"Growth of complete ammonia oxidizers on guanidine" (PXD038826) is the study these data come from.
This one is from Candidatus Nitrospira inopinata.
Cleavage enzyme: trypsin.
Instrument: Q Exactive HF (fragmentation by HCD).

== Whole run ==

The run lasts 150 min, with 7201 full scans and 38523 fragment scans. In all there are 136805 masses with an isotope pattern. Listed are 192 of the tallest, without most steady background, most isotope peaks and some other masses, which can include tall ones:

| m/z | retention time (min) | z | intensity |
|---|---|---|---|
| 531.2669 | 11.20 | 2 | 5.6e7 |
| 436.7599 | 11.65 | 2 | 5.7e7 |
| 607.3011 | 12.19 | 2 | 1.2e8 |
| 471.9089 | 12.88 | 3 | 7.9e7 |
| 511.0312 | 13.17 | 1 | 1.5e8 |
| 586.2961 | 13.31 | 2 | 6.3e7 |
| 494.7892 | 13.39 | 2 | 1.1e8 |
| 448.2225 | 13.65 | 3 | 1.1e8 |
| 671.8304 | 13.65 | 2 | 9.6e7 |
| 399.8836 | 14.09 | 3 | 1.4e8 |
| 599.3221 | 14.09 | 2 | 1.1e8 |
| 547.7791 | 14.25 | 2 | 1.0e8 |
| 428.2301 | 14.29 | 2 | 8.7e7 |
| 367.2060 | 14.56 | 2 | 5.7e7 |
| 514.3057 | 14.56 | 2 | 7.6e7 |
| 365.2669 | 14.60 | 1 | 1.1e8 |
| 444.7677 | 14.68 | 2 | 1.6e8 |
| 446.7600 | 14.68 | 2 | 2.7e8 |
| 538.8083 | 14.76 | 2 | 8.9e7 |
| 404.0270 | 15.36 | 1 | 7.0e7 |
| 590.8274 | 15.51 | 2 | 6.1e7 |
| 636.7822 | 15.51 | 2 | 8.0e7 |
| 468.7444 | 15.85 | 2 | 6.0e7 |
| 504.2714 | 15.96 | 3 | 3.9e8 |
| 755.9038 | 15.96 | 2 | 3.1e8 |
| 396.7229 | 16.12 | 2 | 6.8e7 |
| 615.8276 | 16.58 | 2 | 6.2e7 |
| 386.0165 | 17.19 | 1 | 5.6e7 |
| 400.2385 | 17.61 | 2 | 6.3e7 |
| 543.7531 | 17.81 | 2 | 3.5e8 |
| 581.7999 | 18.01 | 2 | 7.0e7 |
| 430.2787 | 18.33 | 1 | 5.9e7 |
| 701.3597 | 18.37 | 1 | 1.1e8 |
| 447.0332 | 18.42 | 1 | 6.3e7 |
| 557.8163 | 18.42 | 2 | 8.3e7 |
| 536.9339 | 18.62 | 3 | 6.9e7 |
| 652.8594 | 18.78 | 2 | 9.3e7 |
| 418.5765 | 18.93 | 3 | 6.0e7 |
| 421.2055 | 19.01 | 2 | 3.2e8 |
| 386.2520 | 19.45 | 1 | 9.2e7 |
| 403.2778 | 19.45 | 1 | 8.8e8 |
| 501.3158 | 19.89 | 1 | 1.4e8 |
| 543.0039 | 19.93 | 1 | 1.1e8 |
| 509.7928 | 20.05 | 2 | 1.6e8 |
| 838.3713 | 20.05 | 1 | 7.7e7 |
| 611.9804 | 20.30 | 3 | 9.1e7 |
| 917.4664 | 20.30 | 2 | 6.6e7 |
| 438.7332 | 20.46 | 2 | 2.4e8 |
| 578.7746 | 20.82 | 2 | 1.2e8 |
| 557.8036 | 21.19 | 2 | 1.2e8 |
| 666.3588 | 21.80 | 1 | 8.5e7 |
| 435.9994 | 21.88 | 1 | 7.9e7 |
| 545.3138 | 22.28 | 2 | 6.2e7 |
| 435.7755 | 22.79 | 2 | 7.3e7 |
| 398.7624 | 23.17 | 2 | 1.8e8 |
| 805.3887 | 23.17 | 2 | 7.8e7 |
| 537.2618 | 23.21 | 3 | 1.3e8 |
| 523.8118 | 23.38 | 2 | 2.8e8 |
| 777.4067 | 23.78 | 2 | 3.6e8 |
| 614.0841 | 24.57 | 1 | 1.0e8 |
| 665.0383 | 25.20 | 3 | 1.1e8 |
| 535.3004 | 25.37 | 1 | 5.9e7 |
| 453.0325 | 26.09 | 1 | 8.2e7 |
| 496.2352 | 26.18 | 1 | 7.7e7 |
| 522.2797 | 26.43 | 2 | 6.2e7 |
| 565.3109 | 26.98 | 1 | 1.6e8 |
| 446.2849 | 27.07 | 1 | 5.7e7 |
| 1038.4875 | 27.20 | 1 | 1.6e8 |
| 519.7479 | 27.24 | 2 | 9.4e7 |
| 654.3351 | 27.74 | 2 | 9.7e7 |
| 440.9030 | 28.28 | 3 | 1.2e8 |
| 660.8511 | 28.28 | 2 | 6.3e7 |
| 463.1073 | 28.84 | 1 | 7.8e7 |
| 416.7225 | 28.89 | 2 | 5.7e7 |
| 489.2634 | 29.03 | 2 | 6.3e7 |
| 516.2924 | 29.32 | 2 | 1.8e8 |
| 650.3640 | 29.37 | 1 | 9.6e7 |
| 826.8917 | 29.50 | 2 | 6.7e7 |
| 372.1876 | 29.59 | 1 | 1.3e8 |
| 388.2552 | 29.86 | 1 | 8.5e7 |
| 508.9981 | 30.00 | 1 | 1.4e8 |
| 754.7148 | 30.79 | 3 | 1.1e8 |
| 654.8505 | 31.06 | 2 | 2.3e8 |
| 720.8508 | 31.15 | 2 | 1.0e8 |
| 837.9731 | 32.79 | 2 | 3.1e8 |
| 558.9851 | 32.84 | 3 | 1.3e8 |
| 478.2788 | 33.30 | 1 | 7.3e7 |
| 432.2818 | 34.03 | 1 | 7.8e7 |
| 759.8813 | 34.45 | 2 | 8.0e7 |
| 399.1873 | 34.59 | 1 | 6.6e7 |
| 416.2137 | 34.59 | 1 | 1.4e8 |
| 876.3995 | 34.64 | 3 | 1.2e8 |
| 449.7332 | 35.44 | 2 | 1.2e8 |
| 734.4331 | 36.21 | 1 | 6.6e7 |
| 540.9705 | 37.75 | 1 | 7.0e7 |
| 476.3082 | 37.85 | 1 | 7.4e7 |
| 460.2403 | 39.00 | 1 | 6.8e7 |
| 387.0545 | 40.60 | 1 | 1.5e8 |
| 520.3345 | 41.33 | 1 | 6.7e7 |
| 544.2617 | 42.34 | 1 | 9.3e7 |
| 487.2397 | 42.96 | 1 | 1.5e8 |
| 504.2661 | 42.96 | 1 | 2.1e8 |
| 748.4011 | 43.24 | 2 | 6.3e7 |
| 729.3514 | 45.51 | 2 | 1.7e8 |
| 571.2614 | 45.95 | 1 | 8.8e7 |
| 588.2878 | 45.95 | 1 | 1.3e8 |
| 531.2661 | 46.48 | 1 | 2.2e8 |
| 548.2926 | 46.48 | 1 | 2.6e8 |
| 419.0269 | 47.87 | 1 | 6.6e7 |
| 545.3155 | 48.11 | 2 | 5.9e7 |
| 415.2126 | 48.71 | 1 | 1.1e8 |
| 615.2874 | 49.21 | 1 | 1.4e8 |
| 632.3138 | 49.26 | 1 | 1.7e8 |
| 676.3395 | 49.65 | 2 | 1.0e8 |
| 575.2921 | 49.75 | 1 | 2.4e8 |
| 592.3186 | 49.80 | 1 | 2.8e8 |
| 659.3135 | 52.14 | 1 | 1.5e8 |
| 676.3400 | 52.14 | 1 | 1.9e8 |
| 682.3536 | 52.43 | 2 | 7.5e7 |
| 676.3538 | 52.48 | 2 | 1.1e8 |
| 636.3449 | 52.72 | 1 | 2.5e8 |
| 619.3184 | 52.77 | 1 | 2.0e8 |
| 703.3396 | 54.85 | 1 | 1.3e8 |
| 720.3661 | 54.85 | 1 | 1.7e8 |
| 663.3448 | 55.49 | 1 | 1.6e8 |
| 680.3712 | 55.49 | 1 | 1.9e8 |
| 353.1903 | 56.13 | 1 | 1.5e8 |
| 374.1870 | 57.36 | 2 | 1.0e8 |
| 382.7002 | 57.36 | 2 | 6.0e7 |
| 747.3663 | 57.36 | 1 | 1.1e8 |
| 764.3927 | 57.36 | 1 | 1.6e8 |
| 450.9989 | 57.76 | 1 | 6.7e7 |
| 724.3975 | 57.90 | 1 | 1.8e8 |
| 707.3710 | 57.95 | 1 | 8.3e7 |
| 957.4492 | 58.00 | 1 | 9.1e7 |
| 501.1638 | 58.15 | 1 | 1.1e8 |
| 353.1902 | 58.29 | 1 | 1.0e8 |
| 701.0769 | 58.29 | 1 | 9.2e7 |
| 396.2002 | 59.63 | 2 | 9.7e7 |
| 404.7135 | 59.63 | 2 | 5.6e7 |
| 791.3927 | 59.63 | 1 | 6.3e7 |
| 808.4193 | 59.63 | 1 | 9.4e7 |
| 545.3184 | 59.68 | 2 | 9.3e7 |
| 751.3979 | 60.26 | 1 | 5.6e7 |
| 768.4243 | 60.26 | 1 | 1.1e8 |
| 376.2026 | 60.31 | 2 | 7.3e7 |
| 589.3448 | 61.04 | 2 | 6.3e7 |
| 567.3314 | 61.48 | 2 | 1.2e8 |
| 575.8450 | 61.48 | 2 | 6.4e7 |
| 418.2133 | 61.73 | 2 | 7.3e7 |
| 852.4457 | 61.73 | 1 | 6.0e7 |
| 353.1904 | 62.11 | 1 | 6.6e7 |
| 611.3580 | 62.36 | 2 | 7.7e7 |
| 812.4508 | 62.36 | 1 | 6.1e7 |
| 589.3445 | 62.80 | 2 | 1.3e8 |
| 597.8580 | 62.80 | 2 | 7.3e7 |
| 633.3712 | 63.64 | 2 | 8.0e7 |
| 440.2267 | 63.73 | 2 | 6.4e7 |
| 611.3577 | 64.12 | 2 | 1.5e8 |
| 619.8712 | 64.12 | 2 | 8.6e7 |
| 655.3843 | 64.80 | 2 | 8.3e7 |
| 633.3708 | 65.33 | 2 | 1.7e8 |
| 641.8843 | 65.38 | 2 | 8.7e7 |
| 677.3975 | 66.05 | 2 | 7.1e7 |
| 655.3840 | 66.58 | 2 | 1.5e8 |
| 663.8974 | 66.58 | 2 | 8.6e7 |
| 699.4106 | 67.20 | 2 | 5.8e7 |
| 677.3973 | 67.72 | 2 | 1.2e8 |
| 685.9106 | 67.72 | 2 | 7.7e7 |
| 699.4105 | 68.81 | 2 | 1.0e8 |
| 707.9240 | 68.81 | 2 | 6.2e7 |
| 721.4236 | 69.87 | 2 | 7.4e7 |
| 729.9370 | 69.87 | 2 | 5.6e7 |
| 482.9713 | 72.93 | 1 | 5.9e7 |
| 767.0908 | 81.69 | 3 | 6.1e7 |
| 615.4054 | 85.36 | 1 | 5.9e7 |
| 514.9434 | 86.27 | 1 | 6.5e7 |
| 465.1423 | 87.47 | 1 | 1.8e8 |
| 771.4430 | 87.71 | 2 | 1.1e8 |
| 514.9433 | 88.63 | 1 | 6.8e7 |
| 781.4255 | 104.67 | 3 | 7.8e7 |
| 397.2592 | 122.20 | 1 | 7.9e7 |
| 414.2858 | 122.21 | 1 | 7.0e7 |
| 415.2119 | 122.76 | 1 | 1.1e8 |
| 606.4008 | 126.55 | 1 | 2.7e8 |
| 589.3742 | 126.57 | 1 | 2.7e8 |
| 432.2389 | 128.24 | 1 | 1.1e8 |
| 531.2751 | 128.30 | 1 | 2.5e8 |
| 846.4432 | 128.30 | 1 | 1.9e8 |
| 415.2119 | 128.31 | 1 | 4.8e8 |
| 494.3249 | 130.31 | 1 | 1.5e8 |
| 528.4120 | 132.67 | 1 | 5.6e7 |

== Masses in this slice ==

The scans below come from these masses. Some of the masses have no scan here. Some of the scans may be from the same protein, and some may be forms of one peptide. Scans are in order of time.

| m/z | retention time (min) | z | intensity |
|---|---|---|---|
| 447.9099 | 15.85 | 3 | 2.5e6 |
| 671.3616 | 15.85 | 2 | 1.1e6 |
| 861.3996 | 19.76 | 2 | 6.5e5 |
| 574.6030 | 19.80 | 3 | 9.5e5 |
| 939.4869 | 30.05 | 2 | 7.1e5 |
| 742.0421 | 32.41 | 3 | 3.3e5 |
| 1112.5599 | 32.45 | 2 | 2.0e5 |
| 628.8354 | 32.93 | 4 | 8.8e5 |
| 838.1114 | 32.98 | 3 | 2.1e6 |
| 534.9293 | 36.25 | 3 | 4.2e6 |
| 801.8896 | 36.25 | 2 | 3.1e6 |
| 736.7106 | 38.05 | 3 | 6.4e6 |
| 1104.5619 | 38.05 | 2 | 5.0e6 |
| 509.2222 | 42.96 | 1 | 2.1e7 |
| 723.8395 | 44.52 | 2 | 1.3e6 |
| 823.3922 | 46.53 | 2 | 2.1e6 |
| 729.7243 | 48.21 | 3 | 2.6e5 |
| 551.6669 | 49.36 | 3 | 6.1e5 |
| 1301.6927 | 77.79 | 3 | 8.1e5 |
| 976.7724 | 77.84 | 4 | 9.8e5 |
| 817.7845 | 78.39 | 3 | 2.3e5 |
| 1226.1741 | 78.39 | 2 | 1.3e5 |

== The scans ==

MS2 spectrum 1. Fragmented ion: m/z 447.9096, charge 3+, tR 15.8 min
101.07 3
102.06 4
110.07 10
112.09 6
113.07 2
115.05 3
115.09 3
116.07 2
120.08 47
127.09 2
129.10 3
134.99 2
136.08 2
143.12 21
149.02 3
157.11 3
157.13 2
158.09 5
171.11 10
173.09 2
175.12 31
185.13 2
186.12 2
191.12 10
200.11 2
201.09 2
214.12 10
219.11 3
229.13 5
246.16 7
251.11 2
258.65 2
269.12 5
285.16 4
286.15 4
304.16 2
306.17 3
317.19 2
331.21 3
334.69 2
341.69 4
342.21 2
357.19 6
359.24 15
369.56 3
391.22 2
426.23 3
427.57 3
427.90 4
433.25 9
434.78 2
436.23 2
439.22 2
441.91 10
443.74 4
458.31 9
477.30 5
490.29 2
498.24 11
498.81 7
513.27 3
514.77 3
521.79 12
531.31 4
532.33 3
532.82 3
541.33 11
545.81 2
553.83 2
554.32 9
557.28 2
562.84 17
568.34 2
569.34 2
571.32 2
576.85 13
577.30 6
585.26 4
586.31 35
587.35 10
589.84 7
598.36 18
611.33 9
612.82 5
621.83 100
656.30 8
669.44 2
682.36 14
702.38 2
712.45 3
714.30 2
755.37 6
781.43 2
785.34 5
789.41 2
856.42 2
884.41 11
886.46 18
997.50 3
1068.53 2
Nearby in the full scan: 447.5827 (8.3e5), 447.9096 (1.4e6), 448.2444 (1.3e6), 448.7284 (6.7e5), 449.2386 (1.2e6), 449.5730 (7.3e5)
Peak labels: y1 at 175.12; y2 at 246.16; y3 at 359.24; y4 at 458.31; y5 at 587.35; y6 at 702.38; y7 at 789.41; y8 at 886.46; y8 2+ at 443.74; y9 2+ at 521.79; y10 2+ at 586.31; y11 2+ at 621.83; b2 at 171.11; b7 at 755.37; b8 at 884.41; y1-H2O at 157.11; y1-NH3 at 158.09; y2-NH3 at 229.13; y3-NH3 at 342.21; y5-H2O at 569.34; y9-NH3 2+ at 513.27; y10-H2O 2+ at 577.30; y11-H2O 2+ at 612.82; a2 at 143.12; a8 at 856.42; parent-H2O 3+ at 441.91; int LA-CO at 157.13; int AE-CO at 173.09; int LA at 185.13; int AE at 201.09; int ER at 286.15; int AER at 357.19; imm E at 102.06; imm R-NH3 at 112.09
Proposed peptide: VAERPSDEVLAR
Posterior probability: 0.99
Next best: n/a
Protein: Protease Do (degP, A0A0S4KWP4, Candidatus Nitrospira)

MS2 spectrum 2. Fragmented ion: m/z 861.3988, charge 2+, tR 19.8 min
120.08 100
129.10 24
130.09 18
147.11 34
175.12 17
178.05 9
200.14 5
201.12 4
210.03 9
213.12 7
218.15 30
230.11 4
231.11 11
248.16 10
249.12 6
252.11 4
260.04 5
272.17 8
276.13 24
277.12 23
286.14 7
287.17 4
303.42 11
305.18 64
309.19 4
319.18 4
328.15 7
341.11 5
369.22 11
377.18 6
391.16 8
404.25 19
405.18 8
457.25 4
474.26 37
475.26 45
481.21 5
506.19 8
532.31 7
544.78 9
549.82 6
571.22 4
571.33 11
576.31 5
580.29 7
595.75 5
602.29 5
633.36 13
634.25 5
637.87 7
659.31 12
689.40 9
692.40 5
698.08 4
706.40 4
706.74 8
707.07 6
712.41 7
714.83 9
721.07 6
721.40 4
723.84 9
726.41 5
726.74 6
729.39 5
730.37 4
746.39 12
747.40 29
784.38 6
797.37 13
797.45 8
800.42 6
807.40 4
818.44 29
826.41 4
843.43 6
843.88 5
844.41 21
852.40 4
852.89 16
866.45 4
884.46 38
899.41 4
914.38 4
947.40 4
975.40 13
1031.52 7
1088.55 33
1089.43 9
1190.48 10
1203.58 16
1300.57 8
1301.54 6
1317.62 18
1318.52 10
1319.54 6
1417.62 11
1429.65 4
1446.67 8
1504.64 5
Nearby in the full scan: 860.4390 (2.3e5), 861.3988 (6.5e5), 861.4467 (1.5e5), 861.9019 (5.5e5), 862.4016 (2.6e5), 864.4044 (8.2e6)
Peak labels: y1 at 147.11; y2 at 218.15; y3 at 305.18; y4 at 404.25; y5 at 532.31; y6 at 633.36; y7 at 747.40; y8 at 884.46; y9 at 1031.52; y10 at 1088.55; y10 2+ at 544.78; y11 at 1203.58; y11 2+ at 602.29; y12 at 1317.62; y12 2+ at 659.31; y13 at 1446.67; y13 2+ at 723.84; y14 2+ at 797.37; b3 at 276.13; b4 at 405.18; b6 at 634.25; b9 at 975.40; b10 at 1089.43; b11 at 1190.48; b11 2+ at 595.75; b13 at 1417.62; b14 at 1504.64; y1-H2O at 129.10; y1-NH3 at 130.09; y2-H2O at 200.14; y2-NH3 at 201.12; y3-H2O at 287.17; y7-H2O at 729.39; y7-NH3 at 730.37; y8-H2O at 866.45; y13-NH3 at 1429.65; y13-H2O 2+ at 714.83; a4 at 377.18; a9 at 947.40; parent-H2O 2+ at 852.40; parent-NH3 2+ at 852.89; int TQ at 230.11; int FE-CO at 249.12; int HN at 252.11; int FE at 277.12; int FEN at 391.16; int HNTQ at 481.21; int FEND at 506.19; imm F at 120.08
Proposed peptide: GAFENDGFHNTQVSAK
Posterior probability: 0.99
Next best: n/a
Protein: Putative Vitamin B12 transporter BtuB (NITINOP_2550, A0A0S4L0I7, Candidatus Nitrospira)

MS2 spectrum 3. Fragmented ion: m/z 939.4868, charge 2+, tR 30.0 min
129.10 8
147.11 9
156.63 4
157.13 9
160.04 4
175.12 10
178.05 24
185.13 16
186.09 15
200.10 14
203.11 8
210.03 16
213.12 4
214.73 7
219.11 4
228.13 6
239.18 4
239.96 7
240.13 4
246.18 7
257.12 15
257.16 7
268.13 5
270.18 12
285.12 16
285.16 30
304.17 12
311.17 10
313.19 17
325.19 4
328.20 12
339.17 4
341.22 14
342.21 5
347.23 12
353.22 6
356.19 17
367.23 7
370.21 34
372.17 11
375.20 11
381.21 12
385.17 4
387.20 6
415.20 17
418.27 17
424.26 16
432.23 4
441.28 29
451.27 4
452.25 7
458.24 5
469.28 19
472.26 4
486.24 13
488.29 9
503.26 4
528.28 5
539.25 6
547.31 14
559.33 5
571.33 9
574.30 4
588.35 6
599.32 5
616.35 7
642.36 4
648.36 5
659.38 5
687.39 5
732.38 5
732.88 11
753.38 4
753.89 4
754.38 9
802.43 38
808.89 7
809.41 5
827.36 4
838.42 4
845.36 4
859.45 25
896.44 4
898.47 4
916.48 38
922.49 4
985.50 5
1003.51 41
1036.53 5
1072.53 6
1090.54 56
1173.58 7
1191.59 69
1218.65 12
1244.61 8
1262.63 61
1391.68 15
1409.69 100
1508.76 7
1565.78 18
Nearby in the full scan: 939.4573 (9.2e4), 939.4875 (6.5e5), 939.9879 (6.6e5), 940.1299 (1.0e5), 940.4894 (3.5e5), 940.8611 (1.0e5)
Peak labels: y1 at 147.11; y2 at 246.18; y3 at 347.23; y4 at 418.27; y5 at 547.31; y6 at 648.36; y8 at 802.43; y9 at 859.45; y10 at 916.48; y11 at 1003.51; y12 at 1090.54; y13 at 1191.59; y14 at 1262.63; y15 at 1409.69; y16 at 1508.76; y17 at 1565.78; b2 at 185.13; b3 at 313.19; b4 at 370.21; b5 at 469.28; b6 at 616.35; b7 at 687.39; y1-H2O at 129.10; y10-H2O at 898.47; y11-H2O at 985.50; y12-H2O at 1072.53; y14-H2O at 1244.61; y15-H2O at 1391.68; y18-H2O 2+ at 838.42; b5-H2O at 451.27; b5-NH3 at 452.25; b6-NH3 at 599.32; a2 at 157.13; a4 at 342.21; a5 at 441.28; a6 at 588.35; int QG at 186.09; int AQ at 200.10; int FA at 219.11; int AQG at 257.12; int QGV at 285.16; int GVF at 304.17; int AQGV at 356.19; int GVFA at 375.20; int PGTE at 385.17; int QGVF at 432.23
Proposed peptide: LAQGVFATSSGGPGTEATVK
Posterior probability: 0.99
Next best: n/a
Protein: Putative Vitamin B12 transporter BtuB (NITINOP_2550, A0A0S4L0I7, Candidatus Nitrospira)

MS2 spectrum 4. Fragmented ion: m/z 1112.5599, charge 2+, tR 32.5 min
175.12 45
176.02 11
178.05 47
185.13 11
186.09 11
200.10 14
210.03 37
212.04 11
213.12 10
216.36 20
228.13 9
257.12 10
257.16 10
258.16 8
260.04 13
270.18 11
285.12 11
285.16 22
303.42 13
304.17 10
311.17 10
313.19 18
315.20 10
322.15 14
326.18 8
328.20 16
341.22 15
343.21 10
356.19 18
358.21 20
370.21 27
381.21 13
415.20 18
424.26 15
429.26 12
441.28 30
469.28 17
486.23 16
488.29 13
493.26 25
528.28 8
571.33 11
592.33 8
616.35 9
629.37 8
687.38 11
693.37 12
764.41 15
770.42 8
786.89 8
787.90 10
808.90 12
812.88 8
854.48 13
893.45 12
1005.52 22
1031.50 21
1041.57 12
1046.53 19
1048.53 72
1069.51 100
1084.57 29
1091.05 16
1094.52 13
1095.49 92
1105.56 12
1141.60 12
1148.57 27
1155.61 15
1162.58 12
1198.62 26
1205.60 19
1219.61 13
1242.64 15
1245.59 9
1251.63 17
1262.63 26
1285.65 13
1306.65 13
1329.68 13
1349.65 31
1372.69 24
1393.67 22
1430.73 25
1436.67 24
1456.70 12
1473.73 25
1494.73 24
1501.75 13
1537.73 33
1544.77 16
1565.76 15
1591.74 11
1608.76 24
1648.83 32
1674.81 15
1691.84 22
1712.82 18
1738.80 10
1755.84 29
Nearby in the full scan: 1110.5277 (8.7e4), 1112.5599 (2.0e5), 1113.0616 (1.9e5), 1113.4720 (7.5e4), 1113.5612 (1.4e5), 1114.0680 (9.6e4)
Compared with scan 3, the neutral mass is about 346.15 Da heavier. Recurring here: that scan's b2, b3, b4, b5, b6 and b7. Shifted by that mass: that scan's y1 to 493.26 (y3 here), y2 to 592.33 (y4 here), y3 to 693.37 (y5 here), y4 to 764.41 (y6 here), y5 to 893.45 (y7 here).
Peak labels: y1 at 175.12; y2 at 322.15; y3 at 493.26; y4 at 592.33; y5 at 693.37; y6 at 764.41; y7 at 893.45; y10 at 1148.57; y11 at 1205.60; y12 at 1262.63; y13 at 1349.65; y14 at 1436.67; y15 at 1537.73; y16 at 1608.76; y17 at 1755.84; b2 at 185.13; b3 at 313.19; b4 at 370.21; b5 at 469.28; b6 at 616.35; b7 at 687.38; y2-CH4SO at 258.16; y3-CH4SO at 429.26; y5-CH4SO at 629.37; y10-CH4SO at 1084.57; y11-CH4SO at 1141.60; y12-CH4SO at 1198.62; y12-NH3 at 1245.59; y13-CH4SO at 1285.65; y14-CH4SO at 1372.69; y15-CH4SO at 1473.73; y16-CH4SO at 1544.77; y16-NH3 at 1591.74; y17-CH4SO at 1691.84; y17-NH3 at 1738.80; b8-H2O at 770.42; a5 at 441.28; int AQG at 257.12; int QGV at 285.16; int GVF at 304.17; int AQGV at 356.19
Proposed peptide: LAQGVFATSSGGPGTEATVK[+43.0058]M[+15.9949]R
Posterior probability: 0.90
Next best: n/a
Protein: Putative Vitamin B12 transporter BtuB (NITINOP_2550, A0A0S4L0I7, Candidatus Nitrospira)

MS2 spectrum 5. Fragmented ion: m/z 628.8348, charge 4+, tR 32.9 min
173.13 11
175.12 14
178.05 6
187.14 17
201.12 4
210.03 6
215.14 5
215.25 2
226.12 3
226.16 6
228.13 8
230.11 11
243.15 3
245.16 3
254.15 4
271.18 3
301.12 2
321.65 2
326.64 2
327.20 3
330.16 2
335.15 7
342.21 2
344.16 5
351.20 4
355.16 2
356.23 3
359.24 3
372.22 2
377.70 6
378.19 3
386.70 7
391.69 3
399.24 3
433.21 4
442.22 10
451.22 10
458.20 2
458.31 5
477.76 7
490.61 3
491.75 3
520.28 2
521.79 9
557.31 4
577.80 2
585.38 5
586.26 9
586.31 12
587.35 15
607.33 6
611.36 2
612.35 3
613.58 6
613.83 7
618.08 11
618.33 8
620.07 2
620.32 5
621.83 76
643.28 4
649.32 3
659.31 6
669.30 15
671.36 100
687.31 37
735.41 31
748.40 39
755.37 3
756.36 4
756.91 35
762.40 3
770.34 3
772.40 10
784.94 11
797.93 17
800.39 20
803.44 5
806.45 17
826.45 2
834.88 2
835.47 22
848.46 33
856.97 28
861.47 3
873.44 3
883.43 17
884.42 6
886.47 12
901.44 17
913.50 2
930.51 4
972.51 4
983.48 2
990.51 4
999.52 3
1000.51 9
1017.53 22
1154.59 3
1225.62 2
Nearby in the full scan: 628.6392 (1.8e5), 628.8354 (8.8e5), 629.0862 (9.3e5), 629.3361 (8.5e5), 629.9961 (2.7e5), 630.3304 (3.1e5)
Compared with scan 1, the neutral mass is about 1170.60 Da heavier. Recurring here: scan 1's y1, y3, y4, y5, y8, y9 2+ and y11 2+.
Peak labels: y1 at 175.12; y3 at 359.24; y4 at 458.31; y5 at 587.35; y8 at 886.47; y9 2+ at 521.79; y11 2+ at 621.83; y13 2+ at 756.91; y14 2+ at 806.45; y15 2+ at 856.97; y16 2+ at 913.50; b4 at 458.20; b5 at 586.26; b6 at 687.31; b6 2+ at 344.16; b7 at 800.39; b8 at 901.44; b8 2+ at 451.22; b9 at 1000.51; b10 2+ at 586.31; b12 2+ at 671.36; y3-NH3 at 342.21; y11-NH3 at 1225.62; y13-NH3 2+ at 748.40; y14-NH3 2+ at 797.93; y15-NH3 2+ at 848.46; b6-H2O at 669.30; b6-H2O 2+ at 335.15; b7-H2O 2+ at 391.69; b8-H2O at 883.43; b8-NH3 at 884.42; b8-H2O 2+ at 442.22; b9-NH3 at 983.48; b9-H2O 2+ at 491.75; b10-NH3 at 1154.59; b10-NH3 2+ at 577.80; a6 at 659.31; a7 at 772.40; a8 at 873.44; a9 at 972.51; int TV-CO at 173.13; int TI-CO at 187.14; int TV at 201.12; int TI at 215.14; int QT at 230.11; int VK[+43.0058] at 271.18; int TVK[+43.0058] at 372.22
Proposed peptide: DGREQTITVK[+43.0058]VAERPSDEVLAR
Posterior probability: 0.90
Next best: n/a
Protein: Protease Do (degP, A0A0S4KWP4, Candidatus Nitrospira)

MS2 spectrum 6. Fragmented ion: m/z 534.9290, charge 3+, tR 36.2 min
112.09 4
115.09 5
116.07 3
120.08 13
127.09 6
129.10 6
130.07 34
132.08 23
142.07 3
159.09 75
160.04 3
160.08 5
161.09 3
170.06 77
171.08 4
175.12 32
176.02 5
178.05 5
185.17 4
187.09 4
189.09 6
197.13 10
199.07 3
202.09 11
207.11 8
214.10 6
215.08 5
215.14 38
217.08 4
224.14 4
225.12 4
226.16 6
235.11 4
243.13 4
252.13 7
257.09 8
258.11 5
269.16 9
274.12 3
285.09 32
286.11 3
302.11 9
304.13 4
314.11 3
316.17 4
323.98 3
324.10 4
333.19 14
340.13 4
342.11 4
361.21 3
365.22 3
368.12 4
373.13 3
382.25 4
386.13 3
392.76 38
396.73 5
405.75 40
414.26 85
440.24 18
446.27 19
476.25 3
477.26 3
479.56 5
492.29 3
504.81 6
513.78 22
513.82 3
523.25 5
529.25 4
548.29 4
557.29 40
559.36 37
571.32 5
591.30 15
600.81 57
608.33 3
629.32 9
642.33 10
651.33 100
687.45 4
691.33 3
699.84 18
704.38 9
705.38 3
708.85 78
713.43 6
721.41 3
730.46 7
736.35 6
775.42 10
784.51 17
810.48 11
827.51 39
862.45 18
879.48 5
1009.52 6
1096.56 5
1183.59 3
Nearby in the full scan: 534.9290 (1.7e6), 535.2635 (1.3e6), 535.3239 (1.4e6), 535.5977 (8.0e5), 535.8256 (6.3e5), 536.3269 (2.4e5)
Peak labels: y1 at 175.12; y4 at 608.33; y5 at 721.41; y5 2+ at 361.21; y6 2+ at 396.73; y7 at 879.48; y7 2+ at 440.24; y8 2+ at 513.78; y9 2+ at 557.29; y10 2+ at 600.81; y11 2+ at 651.33; y12 2+ at 708.85; b2 at 302.11; y3-NH3 at 477.26; y4-NH3 at 591.30; y5-NH3 at 704.38; y6-NH3 at 775.42; y7-NH3 at 862.45; y8-NH3 at 1009.52; y9-NH3 at 1096.56; y9-H2O 2+ at 548.29; y10-NH3 at 1183.59; y11-H2O 2+ at 642.33; y12-H2O 2+ at 699.84; a2 at 274.12; parent-NH3 3+ at 529.25; int TS-CO at 161.09; int TS-H2O at 171.08; int TS at 189.09; int DT-H2O at 199.07; int SF-CO at 207.11; int DT at 217.08; int SF at 235.11; imm R-NH3 at 112.09; imm F at 120.08; imm W at 159.09
Proposed peptide: WDTSSFSAINYRR
Posterior probability: 0.99
Next best: n/a
Protein: Putative Vitamin B12 transporter BtuB (NITINOP_2550, A0A0S4L0I7, Candidatus Nitrospira)

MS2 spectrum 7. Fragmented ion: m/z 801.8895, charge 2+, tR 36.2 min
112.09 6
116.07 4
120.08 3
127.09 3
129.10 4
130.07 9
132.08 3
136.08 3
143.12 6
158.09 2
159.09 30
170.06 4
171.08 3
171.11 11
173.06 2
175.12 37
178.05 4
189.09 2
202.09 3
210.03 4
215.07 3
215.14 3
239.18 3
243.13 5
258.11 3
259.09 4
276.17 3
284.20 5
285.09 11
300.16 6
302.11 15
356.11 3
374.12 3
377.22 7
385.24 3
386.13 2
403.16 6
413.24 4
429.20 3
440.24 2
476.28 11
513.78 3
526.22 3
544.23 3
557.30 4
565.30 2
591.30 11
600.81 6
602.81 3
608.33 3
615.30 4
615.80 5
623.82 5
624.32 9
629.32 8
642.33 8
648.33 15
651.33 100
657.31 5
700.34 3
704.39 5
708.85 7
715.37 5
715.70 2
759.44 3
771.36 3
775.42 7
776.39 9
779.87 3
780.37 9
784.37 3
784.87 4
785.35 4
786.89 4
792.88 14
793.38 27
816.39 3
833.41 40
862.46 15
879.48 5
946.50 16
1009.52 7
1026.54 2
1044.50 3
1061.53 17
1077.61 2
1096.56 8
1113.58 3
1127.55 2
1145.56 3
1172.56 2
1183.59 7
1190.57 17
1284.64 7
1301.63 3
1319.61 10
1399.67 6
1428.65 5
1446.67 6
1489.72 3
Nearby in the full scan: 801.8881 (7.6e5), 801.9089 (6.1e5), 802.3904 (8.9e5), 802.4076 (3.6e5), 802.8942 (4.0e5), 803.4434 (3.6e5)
The same neutral mass as scan 6, in a different charge state and at about the same time. Shared peaks include that scan's y4, y7, y7 2+, y8 2+, y9 2+, y10 2+, y11 2+ and y12 2+.
Peak labels: y1 at 175.12; y4 at 608.33; y7 at 879.48; y7 2+ at 440.24; y8 2+ at 513.78; y9 at 1113.58; y9 2+ at 557.30; y10 2+ at 600.81; y11 2+ at 651.33; y12 2+ at 708.85; b2 at 302.11; b3 at 403.16; b12 at 1428.65; y1-NH3 at 158.09; y4-NH3 at 591.30; y5-NH3 at 704.39; y6-NH3 at 775.42; y7-NH3 at 862.46; y8-NH3 at 1009.52; y9-NH3 at 1096.56; y10-NH3 at 1183.59; y11-NH3 at 1284.64; y11-H2O 2+ at 642.33; y12-NH3 at 1399.67; y12-NH3 2+ at 700.34; parent-H2O 2+ at 792.88; parent-NH3 2+ at 793.38; int TS-H2O at 171.08; int TS at 189.09; imm R-NH3 at 112.09; imm F at 120.08; imm Y at 136.08; imm W at 159.09
Proposed peptide: WDTSSFSAINYRR
Posterior probability: 0.99
Next best: n/a
Protein: Putative Vitamin B12 transporter BtuB (NITINOP_2550, A0A0S4L0I7, Candidatus Nitrospira)

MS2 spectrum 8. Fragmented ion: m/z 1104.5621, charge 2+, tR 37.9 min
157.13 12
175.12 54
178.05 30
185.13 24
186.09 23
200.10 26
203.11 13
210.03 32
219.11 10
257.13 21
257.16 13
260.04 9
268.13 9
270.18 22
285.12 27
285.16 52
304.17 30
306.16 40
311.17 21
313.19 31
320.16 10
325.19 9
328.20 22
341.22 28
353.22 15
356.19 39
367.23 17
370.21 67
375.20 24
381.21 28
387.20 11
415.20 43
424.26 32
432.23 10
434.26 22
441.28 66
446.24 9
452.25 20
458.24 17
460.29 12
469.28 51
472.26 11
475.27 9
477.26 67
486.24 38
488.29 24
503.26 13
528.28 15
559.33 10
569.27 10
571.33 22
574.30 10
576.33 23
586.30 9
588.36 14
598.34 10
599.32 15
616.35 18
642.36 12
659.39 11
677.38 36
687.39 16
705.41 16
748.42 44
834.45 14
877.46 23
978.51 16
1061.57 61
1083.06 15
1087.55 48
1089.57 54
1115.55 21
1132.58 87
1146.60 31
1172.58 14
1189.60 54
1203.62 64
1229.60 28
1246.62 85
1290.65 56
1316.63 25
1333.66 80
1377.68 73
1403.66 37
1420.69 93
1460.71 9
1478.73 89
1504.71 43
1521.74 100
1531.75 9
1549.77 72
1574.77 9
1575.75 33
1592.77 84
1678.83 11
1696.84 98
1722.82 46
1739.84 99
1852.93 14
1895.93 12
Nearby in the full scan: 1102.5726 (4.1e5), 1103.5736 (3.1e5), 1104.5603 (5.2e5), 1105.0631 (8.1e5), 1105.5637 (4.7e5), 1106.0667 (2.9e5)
Compared with scan 4, the neutral mass is about 16.00 Da lighter. The peaks in common include scan 4's b2, b3, b4, b5, b6, b7 and y1. Moved by the same mass: that scan's y2 to 306.16, y3 to 477.26, y4 to 576.33, y5 to 677.38, y6 to 748.42.
Peak labels: y1 at 175.12; y2 at 306.16; y3 at 477.26; y4 at 576.33; y5 at 677.38; y6 at 748.42; y7 at 877.46; y8 at 978.51; y10 at 1132.58; y11 at 1189.60; y12 at 1246.62; y13 at 1333.66; y14 at 1420.69; y15 at 1521.74; y16 at 1592.77; y17 at 1739.84; y19 at 1895.93; b2 at 185.13; b3 at 313.19; b4 at 370.21; b5 at 469.28; b6 at 616.35; b7 at 687.39; b16 at 1460.71; b17 at 1531.75; y10-NH3 at 1115.55; y11-NH3 at 1172.58; y11-H2O 2+ at 586.30; y12-NH3 at 1229.60; y13-NH3 at 1316.63; y14-NH3 at 1403.66; y15-NH3 at 1504.71; y16-H2O at 1574.77; y16-NH3 at 1575.75; y17-NH3 at 1722.82; b5-NH3 at 452.25; b6-H2O at 598.34; b6-NH3 at 599.32; a2 at 157.13; a5 at 441.28; a6 at 588.36; a7 at 659.39; int QG at 186.09; int AQ at 200.10; int FA at 219.11; int AQG at 257.13; int QGV at 285.16; int GVF at 304.17; int FAT at 320.16; int AQGV at 356.19; int GVFA at 375.20; int QGVF at 432.23; int TVK[+43.0058]M at 503.26
Proposed peptide: LAQGVFATSSGGPGTEATVK[+43.0058]MR
Posterior probability: 0.90
Next best: n/a
Protein: Putative Vitamin B12 transporter BtuB (NITINOP_2550, A0A0S4L0I7, Candidatus Nitrospira)

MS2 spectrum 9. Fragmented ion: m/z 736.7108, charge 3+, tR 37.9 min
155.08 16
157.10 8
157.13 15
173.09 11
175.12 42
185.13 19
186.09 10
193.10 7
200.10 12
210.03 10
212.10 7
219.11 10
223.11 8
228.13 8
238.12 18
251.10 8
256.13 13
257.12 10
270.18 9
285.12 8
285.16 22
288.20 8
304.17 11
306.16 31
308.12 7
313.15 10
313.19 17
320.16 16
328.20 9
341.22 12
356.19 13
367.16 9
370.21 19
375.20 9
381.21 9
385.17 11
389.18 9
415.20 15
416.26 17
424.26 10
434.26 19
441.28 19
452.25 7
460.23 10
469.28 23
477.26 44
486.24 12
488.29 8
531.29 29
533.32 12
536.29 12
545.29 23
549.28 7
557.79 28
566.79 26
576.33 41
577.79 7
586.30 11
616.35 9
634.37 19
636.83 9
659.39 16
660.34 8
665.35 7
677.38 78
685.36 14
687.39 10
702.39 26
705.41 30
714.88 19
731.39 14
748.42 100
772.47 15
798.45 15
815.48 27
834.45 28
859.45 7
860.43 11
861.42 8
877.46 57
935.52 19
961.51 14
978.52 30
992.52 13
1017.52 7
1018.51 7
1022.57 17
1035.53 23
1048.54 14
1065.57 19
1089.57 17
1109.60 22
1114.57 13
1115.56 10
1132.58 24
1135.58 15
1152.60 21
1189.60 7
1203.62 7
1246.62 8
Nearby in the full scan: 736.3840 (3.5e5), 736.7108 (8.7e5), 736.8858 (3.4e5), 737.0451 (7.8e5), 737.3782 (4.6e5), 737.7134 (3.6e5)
Same neutral mass as scan 8, at another charge and at about the same time. The peaks in common include that scan's y3, y4, y5, y6, y7, y10, y11 and y12.
Peak labels: y1 at 175.12; y2 at 306.16; y3 at 477.26; y4 at 576.33; y5 at 677.38; y6 at 748.42; y7 at 877.46; y9 at 1035.53; y10 at 1132.58; y10 2+ at 566.79; y11 at 1189.60; y12 at 1246.62; b2 at 185.13; b3 at 313.19; b4 at 370.21; b5 at 469.28; b6 at 616.35; b7 at 687.39; y3-NH3 at 460.23; y6-NH3 at 731.39; y7-H2O at 859.45; y7-NH3 at 860.43; y9-NH3 at 1018.51; y10-H2O at 1114.57; y10-NH3 at 1115.56; y10-H2O 2+ at 557.79; y11-H2O 2+ at 586.30; y17-H2O 2+ at 861.42; b5-NH3 at 452.25; a2 at 157.13; a5 at 441.28; a7 at 659.39; int GP at 155.08; int GV at 157.10; int AT at 173.09; int QG at 186.09; int AQ at 200.10; int GGP at 212.10; int FA at 219.11; int PGT-H2O at 238.12; int PGT at 256.13; int AQG at 257.12; int QGV at 285.16; int GVF at 304.17; int GPGT at 313.15; int FAT at 320.16; int AQGV at 356.19; int GVFA at 375.20; int PGTE at 385.17
Proposed peptide: LAQGVFATSSGGPGTEATVK[+43.0058]MR
Posterior probability: 0.90
Next best: n/a
Protein: Putative Vitamin B12 transporter BtuB (NITINOP_2550, A0A0S4L0I7, Candidatus Nitrospira)

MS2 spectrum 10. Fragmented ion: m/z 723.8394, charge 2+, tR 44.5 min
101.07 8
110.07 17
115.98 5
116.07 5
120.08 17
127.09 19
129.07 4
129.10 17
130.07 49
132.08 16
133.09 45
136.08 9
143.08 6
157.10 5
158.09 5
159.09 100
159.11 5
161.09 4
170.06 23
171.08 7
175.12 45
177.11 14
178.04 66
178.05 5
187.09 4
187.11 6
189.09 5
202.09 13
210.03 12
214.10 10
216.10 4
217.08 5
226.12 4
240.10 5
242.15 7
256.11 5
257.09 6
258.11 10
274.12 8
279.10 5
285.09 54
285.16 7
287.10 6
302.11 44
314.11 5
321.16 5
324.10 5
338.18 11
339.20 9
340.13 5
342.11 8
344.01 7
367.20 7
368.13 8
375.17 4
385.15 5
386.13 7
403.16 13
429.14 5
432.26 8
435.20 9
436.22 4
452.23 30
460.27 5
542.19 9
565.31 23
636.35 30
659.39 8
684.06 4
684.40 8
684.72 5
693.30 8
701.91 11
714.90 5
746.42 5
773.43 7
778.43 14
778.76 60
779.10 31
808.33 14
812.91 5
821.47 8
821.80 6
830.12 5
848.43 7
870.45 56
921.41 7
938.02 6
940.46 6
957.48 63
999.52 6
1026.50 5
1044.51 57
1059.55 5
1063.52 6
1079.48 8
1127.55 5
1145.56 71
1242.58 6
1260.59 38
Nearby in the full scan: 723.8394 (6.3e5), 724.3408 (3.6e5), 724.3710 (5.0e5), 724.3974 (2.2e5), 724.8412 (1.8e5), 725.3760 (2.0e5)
Against scan 7, this peptide measures about 156.10 Da lighter. The peaks in common include scan 7's b2, b3 and y1. Shifted by that mass: scan 7's y4 to 452.23 (y3 here), y9 to 957.48 (y8 here).
Peak labels: y1 at 175.12; y2 at 338.18; y3 at 452.23; y4 at 565.31; y5 at 636.35; y7 at 870.45; y8 at 957.48; y9 at 1044.51; y10 at 1145.56; y11 at 1260.59; b2 at 302.11; b3 at 403.16; y1-NH3 at 158.09; y2-NH3 at 321.16; y3-NH3 at 435.20; y9-H2O at 1026.50; y10-H2O at 1127.55; y11-H2O at 1242.58; b3-H2O at 385.15; a2 at 274.12; a3 at 375.17; int TS-CO at 161.09; int TS-H2O at 171.08; int TS at 189.09; int DT at 217.08; imm F at 120.08; imm Y at 136.08; imm W at 159.09
Proposed peptide: WDTSSFSAINYR
Posterior probability: 0.99
Next best: n/a
Protein: Putative Vitamin B12 transporter BtuB (NITINOP_2550, A0A0S4L0I7, Candidatus Nitrospira)

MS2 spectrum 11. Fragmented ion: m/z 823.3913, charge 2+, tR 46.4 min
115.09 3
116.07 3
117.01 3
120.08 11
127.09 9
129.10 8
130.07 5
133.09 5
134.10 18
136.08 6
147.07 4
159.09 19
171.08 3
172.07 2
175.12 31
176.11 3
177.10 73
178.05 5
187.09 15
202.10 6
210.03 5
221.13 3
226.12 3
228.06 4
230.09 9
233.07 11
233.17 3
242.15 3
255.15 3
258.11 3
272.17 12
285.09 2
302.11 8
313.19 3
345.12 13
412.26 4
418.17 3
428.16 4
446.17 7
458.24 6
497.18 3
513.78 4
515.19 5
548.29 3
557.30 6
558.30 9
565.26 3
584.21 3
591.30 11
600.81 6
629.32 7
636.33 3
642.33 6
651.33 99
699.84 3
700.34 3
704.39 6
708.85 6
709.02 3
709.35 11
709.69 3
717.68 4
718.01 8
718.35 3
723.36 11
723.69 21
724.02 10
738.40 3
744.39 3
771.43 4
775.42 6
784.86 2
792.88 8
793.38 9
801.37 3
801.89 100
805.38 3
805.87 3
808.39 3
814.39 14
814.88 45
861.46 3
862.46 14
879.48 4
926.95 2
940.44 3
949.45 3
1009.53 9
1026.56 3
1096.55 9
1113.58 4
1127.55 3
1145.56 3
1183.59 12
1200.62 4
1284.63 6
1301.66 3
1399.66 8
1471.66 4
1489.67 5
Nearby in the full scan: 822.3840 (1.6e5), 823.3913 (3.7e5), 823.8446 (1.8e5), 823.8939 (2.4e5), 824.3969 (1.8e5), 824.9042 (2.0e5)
Against scan 6, the neutral mass is about 43.00 Da heavier. Shared peaks include that scan's y1, y7, y8 2+, y9 2+, y10 2+, y11 2+ and y12 2+. Moved by the same mass: scan 6's b2 to 345.12.
Peak labels: y1 at 175.12; y7 at 879.48; y8 at 1026.56; y8 2+ at 513.78; y9 at 1113.58; y9 2+ at 557.30; y10 at 1200.62; y10 2+ at 600.81; y11 at 1301.66; y11 2+ at 651.33; y12 2+ at 708.85; b1 at 230.09; b2 at 345.12; b3 at 446.17; b12 at 1471.66; y4-NH3 at 591.30; y5-NH3 at 704.39; y6-NH3 at 775.42; y7-NH3 at 862.46; y8-NH3 at 1009.53; y9-NH3 at 1096.55; y9-H2O 2+ at 548.29; y10-NH3 at 1183.59; y11-NH3 at 1284.63; y11-H2O 2+ at 642.33; y12-NH3 at 1399.66; y12-H2O 2+ at 699.84; y12-NH3 2+ at 700.34; b3-H2O at 428.16; b4-H2O at 515.19; a1 at 202.10; a3 at 418.17; parent-H2O 2+ at 814.39; parent-NH3 2+ at 814.88; imm F at 120.08; imm Y at 136.08; imm W at 159.09
Proposed peptide: [+43.0058]-WDTSSFSAINYRR
Posterior probability: 0.90
Next best: n/a
Protein: Putative Vitamin B12 transporter BtuB (NITINOP_2550, A0A0S4L0I7, Candidatus Nitrospira)

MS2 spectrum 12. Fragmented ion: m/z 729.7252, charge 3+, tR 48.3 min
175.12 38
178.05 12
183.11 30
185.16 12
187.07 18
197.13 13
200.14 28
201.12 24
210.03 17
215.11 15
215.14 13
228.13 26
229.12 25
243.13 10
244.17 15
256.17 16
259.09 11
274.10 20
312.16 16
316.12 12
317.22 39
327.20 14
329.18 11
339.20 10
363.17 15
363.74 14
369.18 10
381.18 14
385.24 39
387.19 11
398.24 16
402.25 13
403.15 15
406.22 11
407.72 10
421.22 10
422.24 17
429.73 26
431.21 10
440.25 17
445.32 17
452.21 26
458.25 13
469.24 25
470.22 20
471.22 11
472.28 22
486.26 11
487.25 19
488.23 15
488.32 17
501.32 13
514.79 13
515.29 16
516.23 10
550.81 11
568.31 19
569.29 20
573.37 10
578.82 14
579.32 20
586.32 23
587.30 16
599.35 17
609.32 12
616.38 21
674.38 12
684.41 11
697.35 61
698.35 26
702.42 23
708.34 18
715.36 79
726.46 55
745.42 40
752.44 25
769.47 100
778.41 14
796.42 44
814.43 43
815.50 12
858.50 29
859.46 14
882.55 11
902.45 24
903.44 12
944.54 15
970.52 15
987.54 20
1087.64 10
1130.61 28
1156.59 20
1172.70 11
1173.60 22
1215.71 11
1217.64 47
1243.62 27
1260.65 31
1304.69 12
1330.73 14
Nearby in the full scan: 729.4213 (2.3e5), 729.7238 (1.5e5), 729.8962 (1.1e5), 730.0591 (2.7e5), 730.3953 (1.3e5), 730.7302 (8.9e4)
Peak labels: y3 at 317.22; y4 at 488.32; y5 at 616.38; y6 at 745.42; y7 at 858.50; y8 at 987.54; y10 at 1173.60; y11 at 1260.65; b2 at 228.13; b3 at 329.18; b5 at 487.25; b6 at 586.32; b7 at 715.36; b8 at 814.43; y5-NH3 at 599.35; y8-NH3 at 970.52; y10-NH3 at 1156.59; y11-NH3 at 1243.62; b3-NH3 at 312.16; b5-H2O at 469.24; b5-NH3 at 470.22; b6-H2O at 568.31; b6-NH3 at 569.29; b7-H2O at 697.35; b8-H2O at 796.42; a2 at 200.14; int SGE at 274.10; int GEE at 316.12; int SAVE at 387.19; int SGEE at 403.15
Proposed peptide: QVTSAVEVISGEELEQK[+43.0058]GIK
Posterior probability: 0.85
Next best: QVTSAVEVISGEELEQKGIK[+43.0058] [0.05]
The doubt is over which residue is modified.
Protein: Putative Vitamin B12 transporter BtuB (NITINOP_2550, A0A0S4L0I7, Candidatus Nitrospira)

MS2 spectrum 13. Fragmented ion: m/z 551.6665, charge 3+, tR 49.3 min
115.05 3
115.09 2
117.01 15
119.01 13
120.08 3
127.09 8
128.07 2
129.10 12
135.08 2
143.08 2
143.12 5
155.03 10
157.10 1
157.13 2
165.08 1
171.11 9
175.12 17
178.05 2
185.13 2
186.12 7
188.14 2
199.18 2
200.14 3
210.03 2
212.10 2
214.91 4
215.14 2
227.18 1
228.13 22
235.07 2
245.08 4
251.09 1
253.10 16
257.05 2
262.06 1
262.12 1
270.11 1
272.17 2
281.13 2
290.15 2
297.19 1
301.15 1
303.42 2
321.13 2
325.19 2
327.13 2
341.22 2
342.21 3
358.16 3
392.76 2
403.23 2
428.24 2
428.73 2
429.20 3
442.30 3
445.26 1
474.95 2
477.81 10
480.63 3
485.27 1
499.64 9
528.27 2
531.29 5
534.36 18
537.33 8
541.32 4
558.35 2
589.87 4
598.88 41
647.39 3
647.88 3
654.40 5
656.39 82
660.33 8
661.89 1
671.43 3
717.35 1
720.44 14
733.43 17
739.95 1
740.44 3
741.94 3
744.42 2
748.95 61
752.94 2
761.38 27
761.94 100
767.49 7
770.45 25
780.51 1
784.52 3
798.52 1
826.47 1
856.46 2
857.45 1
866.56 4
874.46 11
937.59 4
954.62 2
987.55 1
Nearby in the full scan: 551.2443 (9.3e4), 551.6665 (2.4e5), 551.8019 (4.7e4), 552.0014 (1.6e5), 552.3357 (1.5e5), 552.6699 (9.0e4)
Peak labels: y1 at 175.12; y3 at 445.26; y4 at 558.35; y5 at 671.43; y6 at 784.52; y6 2+ at 392.76; y7 2+ at 442.30; y8 at 954.62; y8 2+ at 477.81; y9 2+ at 534.36; y10 2+ at 598.88; y11 2+ at 656.39; y12 2+ at 741.94; y13 2+ at 770.45; b2 at 171.11; b3 at 342.21; b12 2+ at 661.89; b13 2+ at 739.95; y3-NH3 at 428.24; y4-NH3 at 541.32; y5-NH3 at 654.40; y6-NH3 at 767.49; y7-NH3 at 866.56; y8-NH3 at 937.59; y10-H2O 2+ at 589.87; y11-H2O 2+ at 647.39; y11-NH3 2+ at 647.88; y12-NH3 2+ at 733.43; y13-NH3 2+ at 761.94; b3-NH3 at 325.19; a2 at 143.12; int LA-CO at 157.13; int LA at 185.13; int LL-CO at 199.18; int IN-CO at 200.14; int LL at 227.18; int IN at 228.13; int DE at 245.08; int LIN at 341.22; int DEL at 358.16; int DELA at 429.20
Proposed peptide: IGK[+43.0058]DELAVLLINRR
Posterior probability: 0.85
Next best: [+43.0058]-IGKDELAVLLINRR [0.05]
The doubt is over which residue is modified.
Protein: Protease Do (degP, A0A0S4KWP4, Candidatus Nitrospira)

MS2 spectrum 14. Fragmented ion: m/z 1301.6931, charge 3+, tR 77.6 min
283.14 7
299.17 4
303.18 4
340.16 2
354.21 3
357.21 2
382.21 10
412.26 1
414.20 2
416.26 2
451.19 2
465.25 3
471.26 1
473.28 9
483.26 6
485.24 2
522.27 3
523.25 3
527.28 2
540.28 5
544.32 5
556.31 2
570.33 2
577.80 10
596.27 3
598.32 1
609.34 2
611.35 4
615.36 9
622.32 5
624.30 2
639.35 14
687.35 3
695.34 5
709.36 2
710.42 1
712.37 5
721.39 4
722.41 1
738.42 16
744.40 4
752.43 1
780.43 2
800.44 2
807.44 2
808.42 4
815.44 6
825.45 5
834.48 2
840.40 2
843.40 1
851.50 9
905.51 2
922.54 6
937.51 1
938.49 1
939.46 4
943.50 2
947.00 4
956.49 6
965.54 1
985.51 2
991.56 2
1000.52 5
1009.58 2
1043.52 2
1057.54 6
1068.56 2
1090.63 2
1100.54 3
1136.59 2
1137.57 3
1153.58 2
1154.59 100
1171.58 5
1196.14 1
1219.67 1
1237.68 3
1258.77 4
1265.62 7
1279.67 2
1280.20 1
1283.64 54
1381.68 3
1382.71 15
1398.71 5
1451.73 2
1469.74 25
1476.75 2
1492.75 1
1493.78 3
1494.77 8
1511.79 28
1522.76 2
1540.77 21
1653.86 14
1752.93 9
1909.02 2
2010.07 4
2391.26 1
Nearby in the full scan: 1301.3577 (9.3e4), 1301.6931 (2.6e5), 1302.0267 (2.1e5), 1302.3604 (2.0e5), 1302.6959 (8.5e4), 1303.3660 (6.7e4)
Peak labels: y2 at 303.18; y3 at 416.26; y4 at 473.28; y5 at 544.32; y6 at 615.36; y7 at 744.40; y8 at 815.44; y9 at 943.50; y10 at 1000.52; y11 at 1057.54; y12 at 1154.59; y12 2+ at 577.80; y13 at 1283.64; y14 at 1382.71; y15 at 1469.74; y16 at 1540.77; y17 at 1653.86; y18 at 1752.93; y20 at 1909.02; y21 at 2010.07; y25 at 2391.26; y25 2+ at 1196.14; b3 at 299.17; b4 at 412.26; b5 at 527.28; b7 at 712.37; b8 at 825.45; b9 at 956.49; b10 at 1043.52; b11 at 1171.58; b13 at 1398.71; b14 at 1511.79; y12-H2O at 1136.59; y12-NH3 at 1137.57; y13-H2O at 1265.62; y15-H2O at 1451.73; y16-H2O at 1522.76; b6-NH3 at 624.30; b7-NH3 at 695.34; b8-H2O at 807.44; b8-NH3 at 808.42; b9-H2O at 938.49; b9-NH3 at 939.46; b11-H2O at 1153.58; b13-NH3 at 1381.68; b14-H2O at 1493.78; b14-NH3 at 1494.77; int PAN at 283.14; int PGGQ at 340.16; int VTGV at 357.21; int PANV at 382.21; int ALDN at 414.20; int PANVT at 483.26; int PANVTG at 540.28
Proposed peptide: VQALDNALMSQLNIPANVTGVVIASVEPGGQAEAAGLQR with an M+1 precursor
Posterior probability: 0.99
Next best: n/a
Protein: Protease Do (degP, A0A0S4KWP4, Candidatus Nitrospira)

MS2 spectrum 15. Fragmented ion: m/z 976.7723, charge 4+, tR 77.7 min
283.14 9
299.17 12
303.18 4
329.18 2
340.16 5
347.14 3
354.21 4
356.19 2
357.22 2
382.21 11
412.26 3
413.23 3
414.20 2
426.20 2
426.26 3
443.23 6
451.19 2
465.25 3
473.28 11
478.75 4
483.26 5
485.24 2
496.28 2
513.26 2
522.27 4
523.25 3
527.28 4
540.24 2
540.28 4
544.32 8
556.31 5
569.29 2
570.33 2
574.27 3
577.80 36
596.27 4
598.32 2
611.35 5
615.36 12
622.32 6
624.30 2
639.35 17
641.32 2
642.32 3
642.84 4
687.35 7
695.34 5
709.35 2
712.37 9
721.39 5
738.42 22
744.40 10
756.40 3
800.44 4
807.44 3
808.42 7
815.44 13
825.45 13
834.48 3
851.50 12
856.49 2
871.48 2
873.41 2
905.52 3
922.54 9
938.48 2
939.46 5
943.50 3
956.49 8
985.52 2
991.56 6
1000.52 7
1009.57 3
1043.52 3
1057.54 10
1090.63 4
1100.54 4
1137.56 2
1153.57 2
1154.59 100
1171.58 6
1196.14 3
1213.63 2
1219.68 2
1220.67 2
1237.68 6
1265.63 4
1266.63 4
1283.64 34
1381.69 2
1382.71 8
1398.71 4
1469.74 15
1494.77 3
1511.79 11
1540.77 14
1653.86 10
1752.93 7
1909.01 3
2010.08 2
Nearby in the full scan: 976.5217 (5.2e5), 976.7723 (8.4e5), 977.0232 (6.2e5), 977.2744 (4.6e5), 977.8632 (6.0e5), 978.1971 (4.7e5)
Peak labels: y2 at 303.18; y4 at 473.28; y5 at 544.32; y6 at 615.36; y7 at 744.40; y8 at 815.44; y9 at 943.50; y10 at 1000.52; y11 at 1057.54; y12 at 1154.59; y12 2+ at 577.80; y13 at 1283.64; y13 2+ at 642.32; y14 at 1382.71; y15 at 1469.74; y16 at 1540.77; y17 at 1653.86; y18 at 1752.93; y20 at 1909.01; y21 at 2010.08; y25 2+ at 1196.14; b3 at 299.17; b4 at 412.26; b5 at 527.28; b6 at 641.32; b7 at 712.37; b8 at 825.45; b9 at 956.49; b10 at 1043.52; b11 at 1171.58; b13 at 1398.71; b14 at 1511.79; y12-NH3 at 1137.56; y12-NH3 2+ at 569.29; y13-H2O at 1265.63; b6-NH3 at 624.30; b7-NH3 at 695.34; b8-H2O at 807.44; b8-NH3 at 808.42; b9-H2O at 938.48; b9-NH3 at 939.46; b11-H2O at 1153.57; b13-NH3 at 1381.69; b14-NH3 at 1494.77; int PAN at 283.14; int SQL at 329.18; int PGGQ at 340.16; int MSQ at 347.14; int QLN at 356.19; int VTGV at 357.22; int PANV at 382.21; int ALDN at 414.20; int SQLN at 443.23; int PANVT at 483.26; int PGGQAE at 540.24; int PANVTG at 540.28; y13-H2O M+1 at 1266.63
Proposed peptide: VQALDNALMSQLNIPANVTGVVIASVEPGGQAEAAGLQR with an M+2 precursor
Posterior probability: 0.99
Next best: n/a
Protein: Protease Do (degP, A0A0S4KWP4, Candidatus Nitrospira)

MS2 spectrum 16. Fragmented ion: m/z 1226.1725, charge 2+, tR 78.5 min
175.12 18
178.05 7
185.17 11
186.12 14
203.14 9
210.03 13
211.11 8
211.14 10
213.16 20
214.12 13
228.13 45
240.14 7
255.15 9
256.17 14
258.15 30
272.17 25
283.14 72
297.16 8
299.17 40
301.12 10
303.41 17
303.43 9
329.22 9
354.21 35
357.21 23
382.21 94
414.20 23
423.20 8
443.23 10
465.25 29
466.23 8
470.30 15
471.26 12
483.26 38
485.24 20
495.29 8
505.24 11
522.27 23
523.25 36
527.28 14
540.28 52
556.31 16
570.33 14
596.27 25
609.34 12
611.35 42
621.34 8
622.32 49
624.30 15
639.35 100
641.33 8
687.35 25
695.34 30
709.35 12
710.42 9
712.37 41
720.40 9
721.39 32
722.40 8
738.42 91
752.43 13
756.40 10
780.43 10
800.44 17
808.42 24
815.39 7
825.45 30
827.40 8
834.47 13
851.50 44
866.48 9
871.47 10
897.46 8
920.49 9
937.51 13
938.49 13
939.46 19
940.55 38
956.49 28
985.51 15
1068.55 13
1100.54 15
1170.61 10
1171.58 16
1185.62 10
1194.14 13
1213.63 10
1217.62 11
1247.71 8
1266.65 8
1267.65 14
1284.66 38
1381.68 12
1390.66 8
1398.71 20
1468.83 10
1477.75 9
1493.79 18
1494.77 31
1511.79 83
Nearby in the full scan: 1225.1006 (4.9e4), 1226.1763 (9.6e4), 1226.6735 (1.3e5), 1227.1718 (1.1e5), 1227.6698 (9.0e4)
Peak labels: y2 at 203.14; y10 at 940.55; b2 at 228.13; b3 at 299.17; b5 at 527.28; b6 at 641.33; b7 at 712.37; b8 at 825.45; b9 at 956.49; b11 at 1171.58; b12 at 1284.66; b13 at 1398.71; b14 at 1511.79; b2-NH3 at 211.11; b6-NH3 at 624.30; b7-NH3 at 695.34; b8-NH3 at 808.42; b9-H2O at 938.49; b9-NH3 at 939.46; b12-H2O at 1266.65; b12-NH3 at 1267.65; b13-NH3 at 1381.68; b14-H2O at 1493.79; b14-NH3 at 1494.77; int VTG-H2O at 240.14; int GVV at 256.17; int VTG at 258.15; int PAN at 283.14; int DNA at 301.12; int VTGV at 357.21; int PANV at 382.21; int ALDN at 414.20; int SQLN at 443.23; int PANVT at 483.26; int PANVTG at 540.28
Proposed peptide: VQALDNALMSQLNIPANVTGVVIA
Posterior probability: 0.99
Next best: n/a
Protein: Protease Do (degP, A0A0S4KWP4, Candidatus Nitrospira)

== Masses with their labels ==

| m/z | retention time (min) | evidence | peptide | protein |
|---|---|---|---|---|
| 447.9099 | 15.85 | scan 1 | VAERPSDEVLAR | degP |
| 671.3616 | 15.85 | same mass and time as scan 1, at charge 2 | VAERPSDEVLAR | degP |
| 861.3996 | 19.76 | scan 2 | GAFENDGFHNTQVSAK | Putative Vitamin B12 transporter BtuB (A0A0S4L0I7) |
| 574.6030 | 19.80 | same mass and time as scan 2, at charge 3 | GAFENDGFHNTQVSAK | Putative Vitamin B12 transporter BtuB (A0A0S4L0I7) |
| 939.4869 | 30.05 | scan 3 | LAQGVFATSSGGPGTEATVK | Putative Vitamin B12 transporter BtuB (A0A0S4L0I7) |
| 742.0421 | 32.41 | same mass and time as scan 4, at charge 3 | LAQGVFATSSGGPGTEATVK[+43.0058]M[+15.9949]R | Putative Vitamin B12 transporter BtuB (A0A0S4L0I7) |
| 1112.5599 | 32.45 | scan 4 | LAQGVFATSSGGPGTEATVK[+43.0058]M[+15.9949]R | Putative Vitamin B12 transporter BtuB (A0A0S4L0I7) |
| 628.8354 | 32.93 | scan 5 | DGREQTITVK[+43.0058]VAERPSDEVLAR | degP |
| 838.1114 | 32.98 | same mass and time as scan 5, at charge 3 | DGREQTITVK[+43.0058]VAERPSDEVLAR | degP |
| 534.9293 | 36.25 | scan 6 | WDTSSFSAINYRR | Putative Vitamin B12 transporter BtuB (A0A0S4L0I7) |
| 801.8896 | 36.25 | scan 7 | WDTSSFSAINYRR | Putative Vitamin B12 transporter BtuB (A0A0S4L0I7) |
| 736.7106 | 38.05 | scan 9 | LAQGVFATSSGGPGTEATVK[+43.0058]MR | Putative Vitamin B12 transporter BtuB (A0A0S4L0I7) |
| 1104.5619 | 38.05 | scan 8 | LAQGVFATSSGGPGTEATVK[+43.0058]MR | Putative Vitamin B12 transporter BtuB (A0A0S4L0I7) |
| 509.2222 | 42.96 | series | likely a PEG-type polymer or detergent, in a series with steps of C2H4O | - |
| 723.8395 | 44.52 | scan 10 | WDTSSFSAINYR | Putative Vitamin B12 transporter BtuB (A0A0S4L0I7) |
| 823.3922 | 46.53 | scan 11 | [+43.0058]-WDTSSFSAINYRR | Putative Vitamin B12 transporter BtuB (A0A0S4L0I7) |
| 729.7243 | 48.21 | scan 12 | QVTSAVEVISGEELEQK[+43.0058]GIK (site uncertain) | Putative Vitamin B12 transporter BtuB (A0A0S4L0I7) |
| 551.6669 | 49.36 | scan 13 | IGK[+43.0058]DELAVLLINRR (site uncertain) | degP |
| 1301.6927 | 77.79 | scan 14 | VQALDNALMSQLNIPANVTGVVIASVEPGGQAEAAGLQR with an M+1 precursor | degP |
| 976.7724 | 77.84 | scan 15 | VQALDNALMSQLNIPANVTGVVIASVEPGGQAEAAGLQR with an M+2 precursor | degP |
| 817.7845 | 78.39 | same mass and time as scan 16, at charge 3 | VQALDNALMSQLNIPANVTGVVIA | degP |
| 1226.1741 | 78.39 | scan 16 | VQALDNALMSQLNIPANVTGVVIA | degP |

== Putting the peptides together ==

- Scans 1, 5, 13, 14, 15 and 16: 5 peptides of Protease Do (degP, A0A0S4KWP4, Candidatus Nitrospira). These scans cover residues 373-394, 419-457 and 482-495 of its 506 residues.
- Scans 2, 3, 4, 6, 7, 8, 9, 10, 11 and 12: 6 peptides of Putative Vitamin B12 transporter BtuB (NITINOP_2550, A0A0S4L0I7, Candidatus Nitrospira). These scans cover residues 58-77, 85-106 and 210-238 of its 680 residues.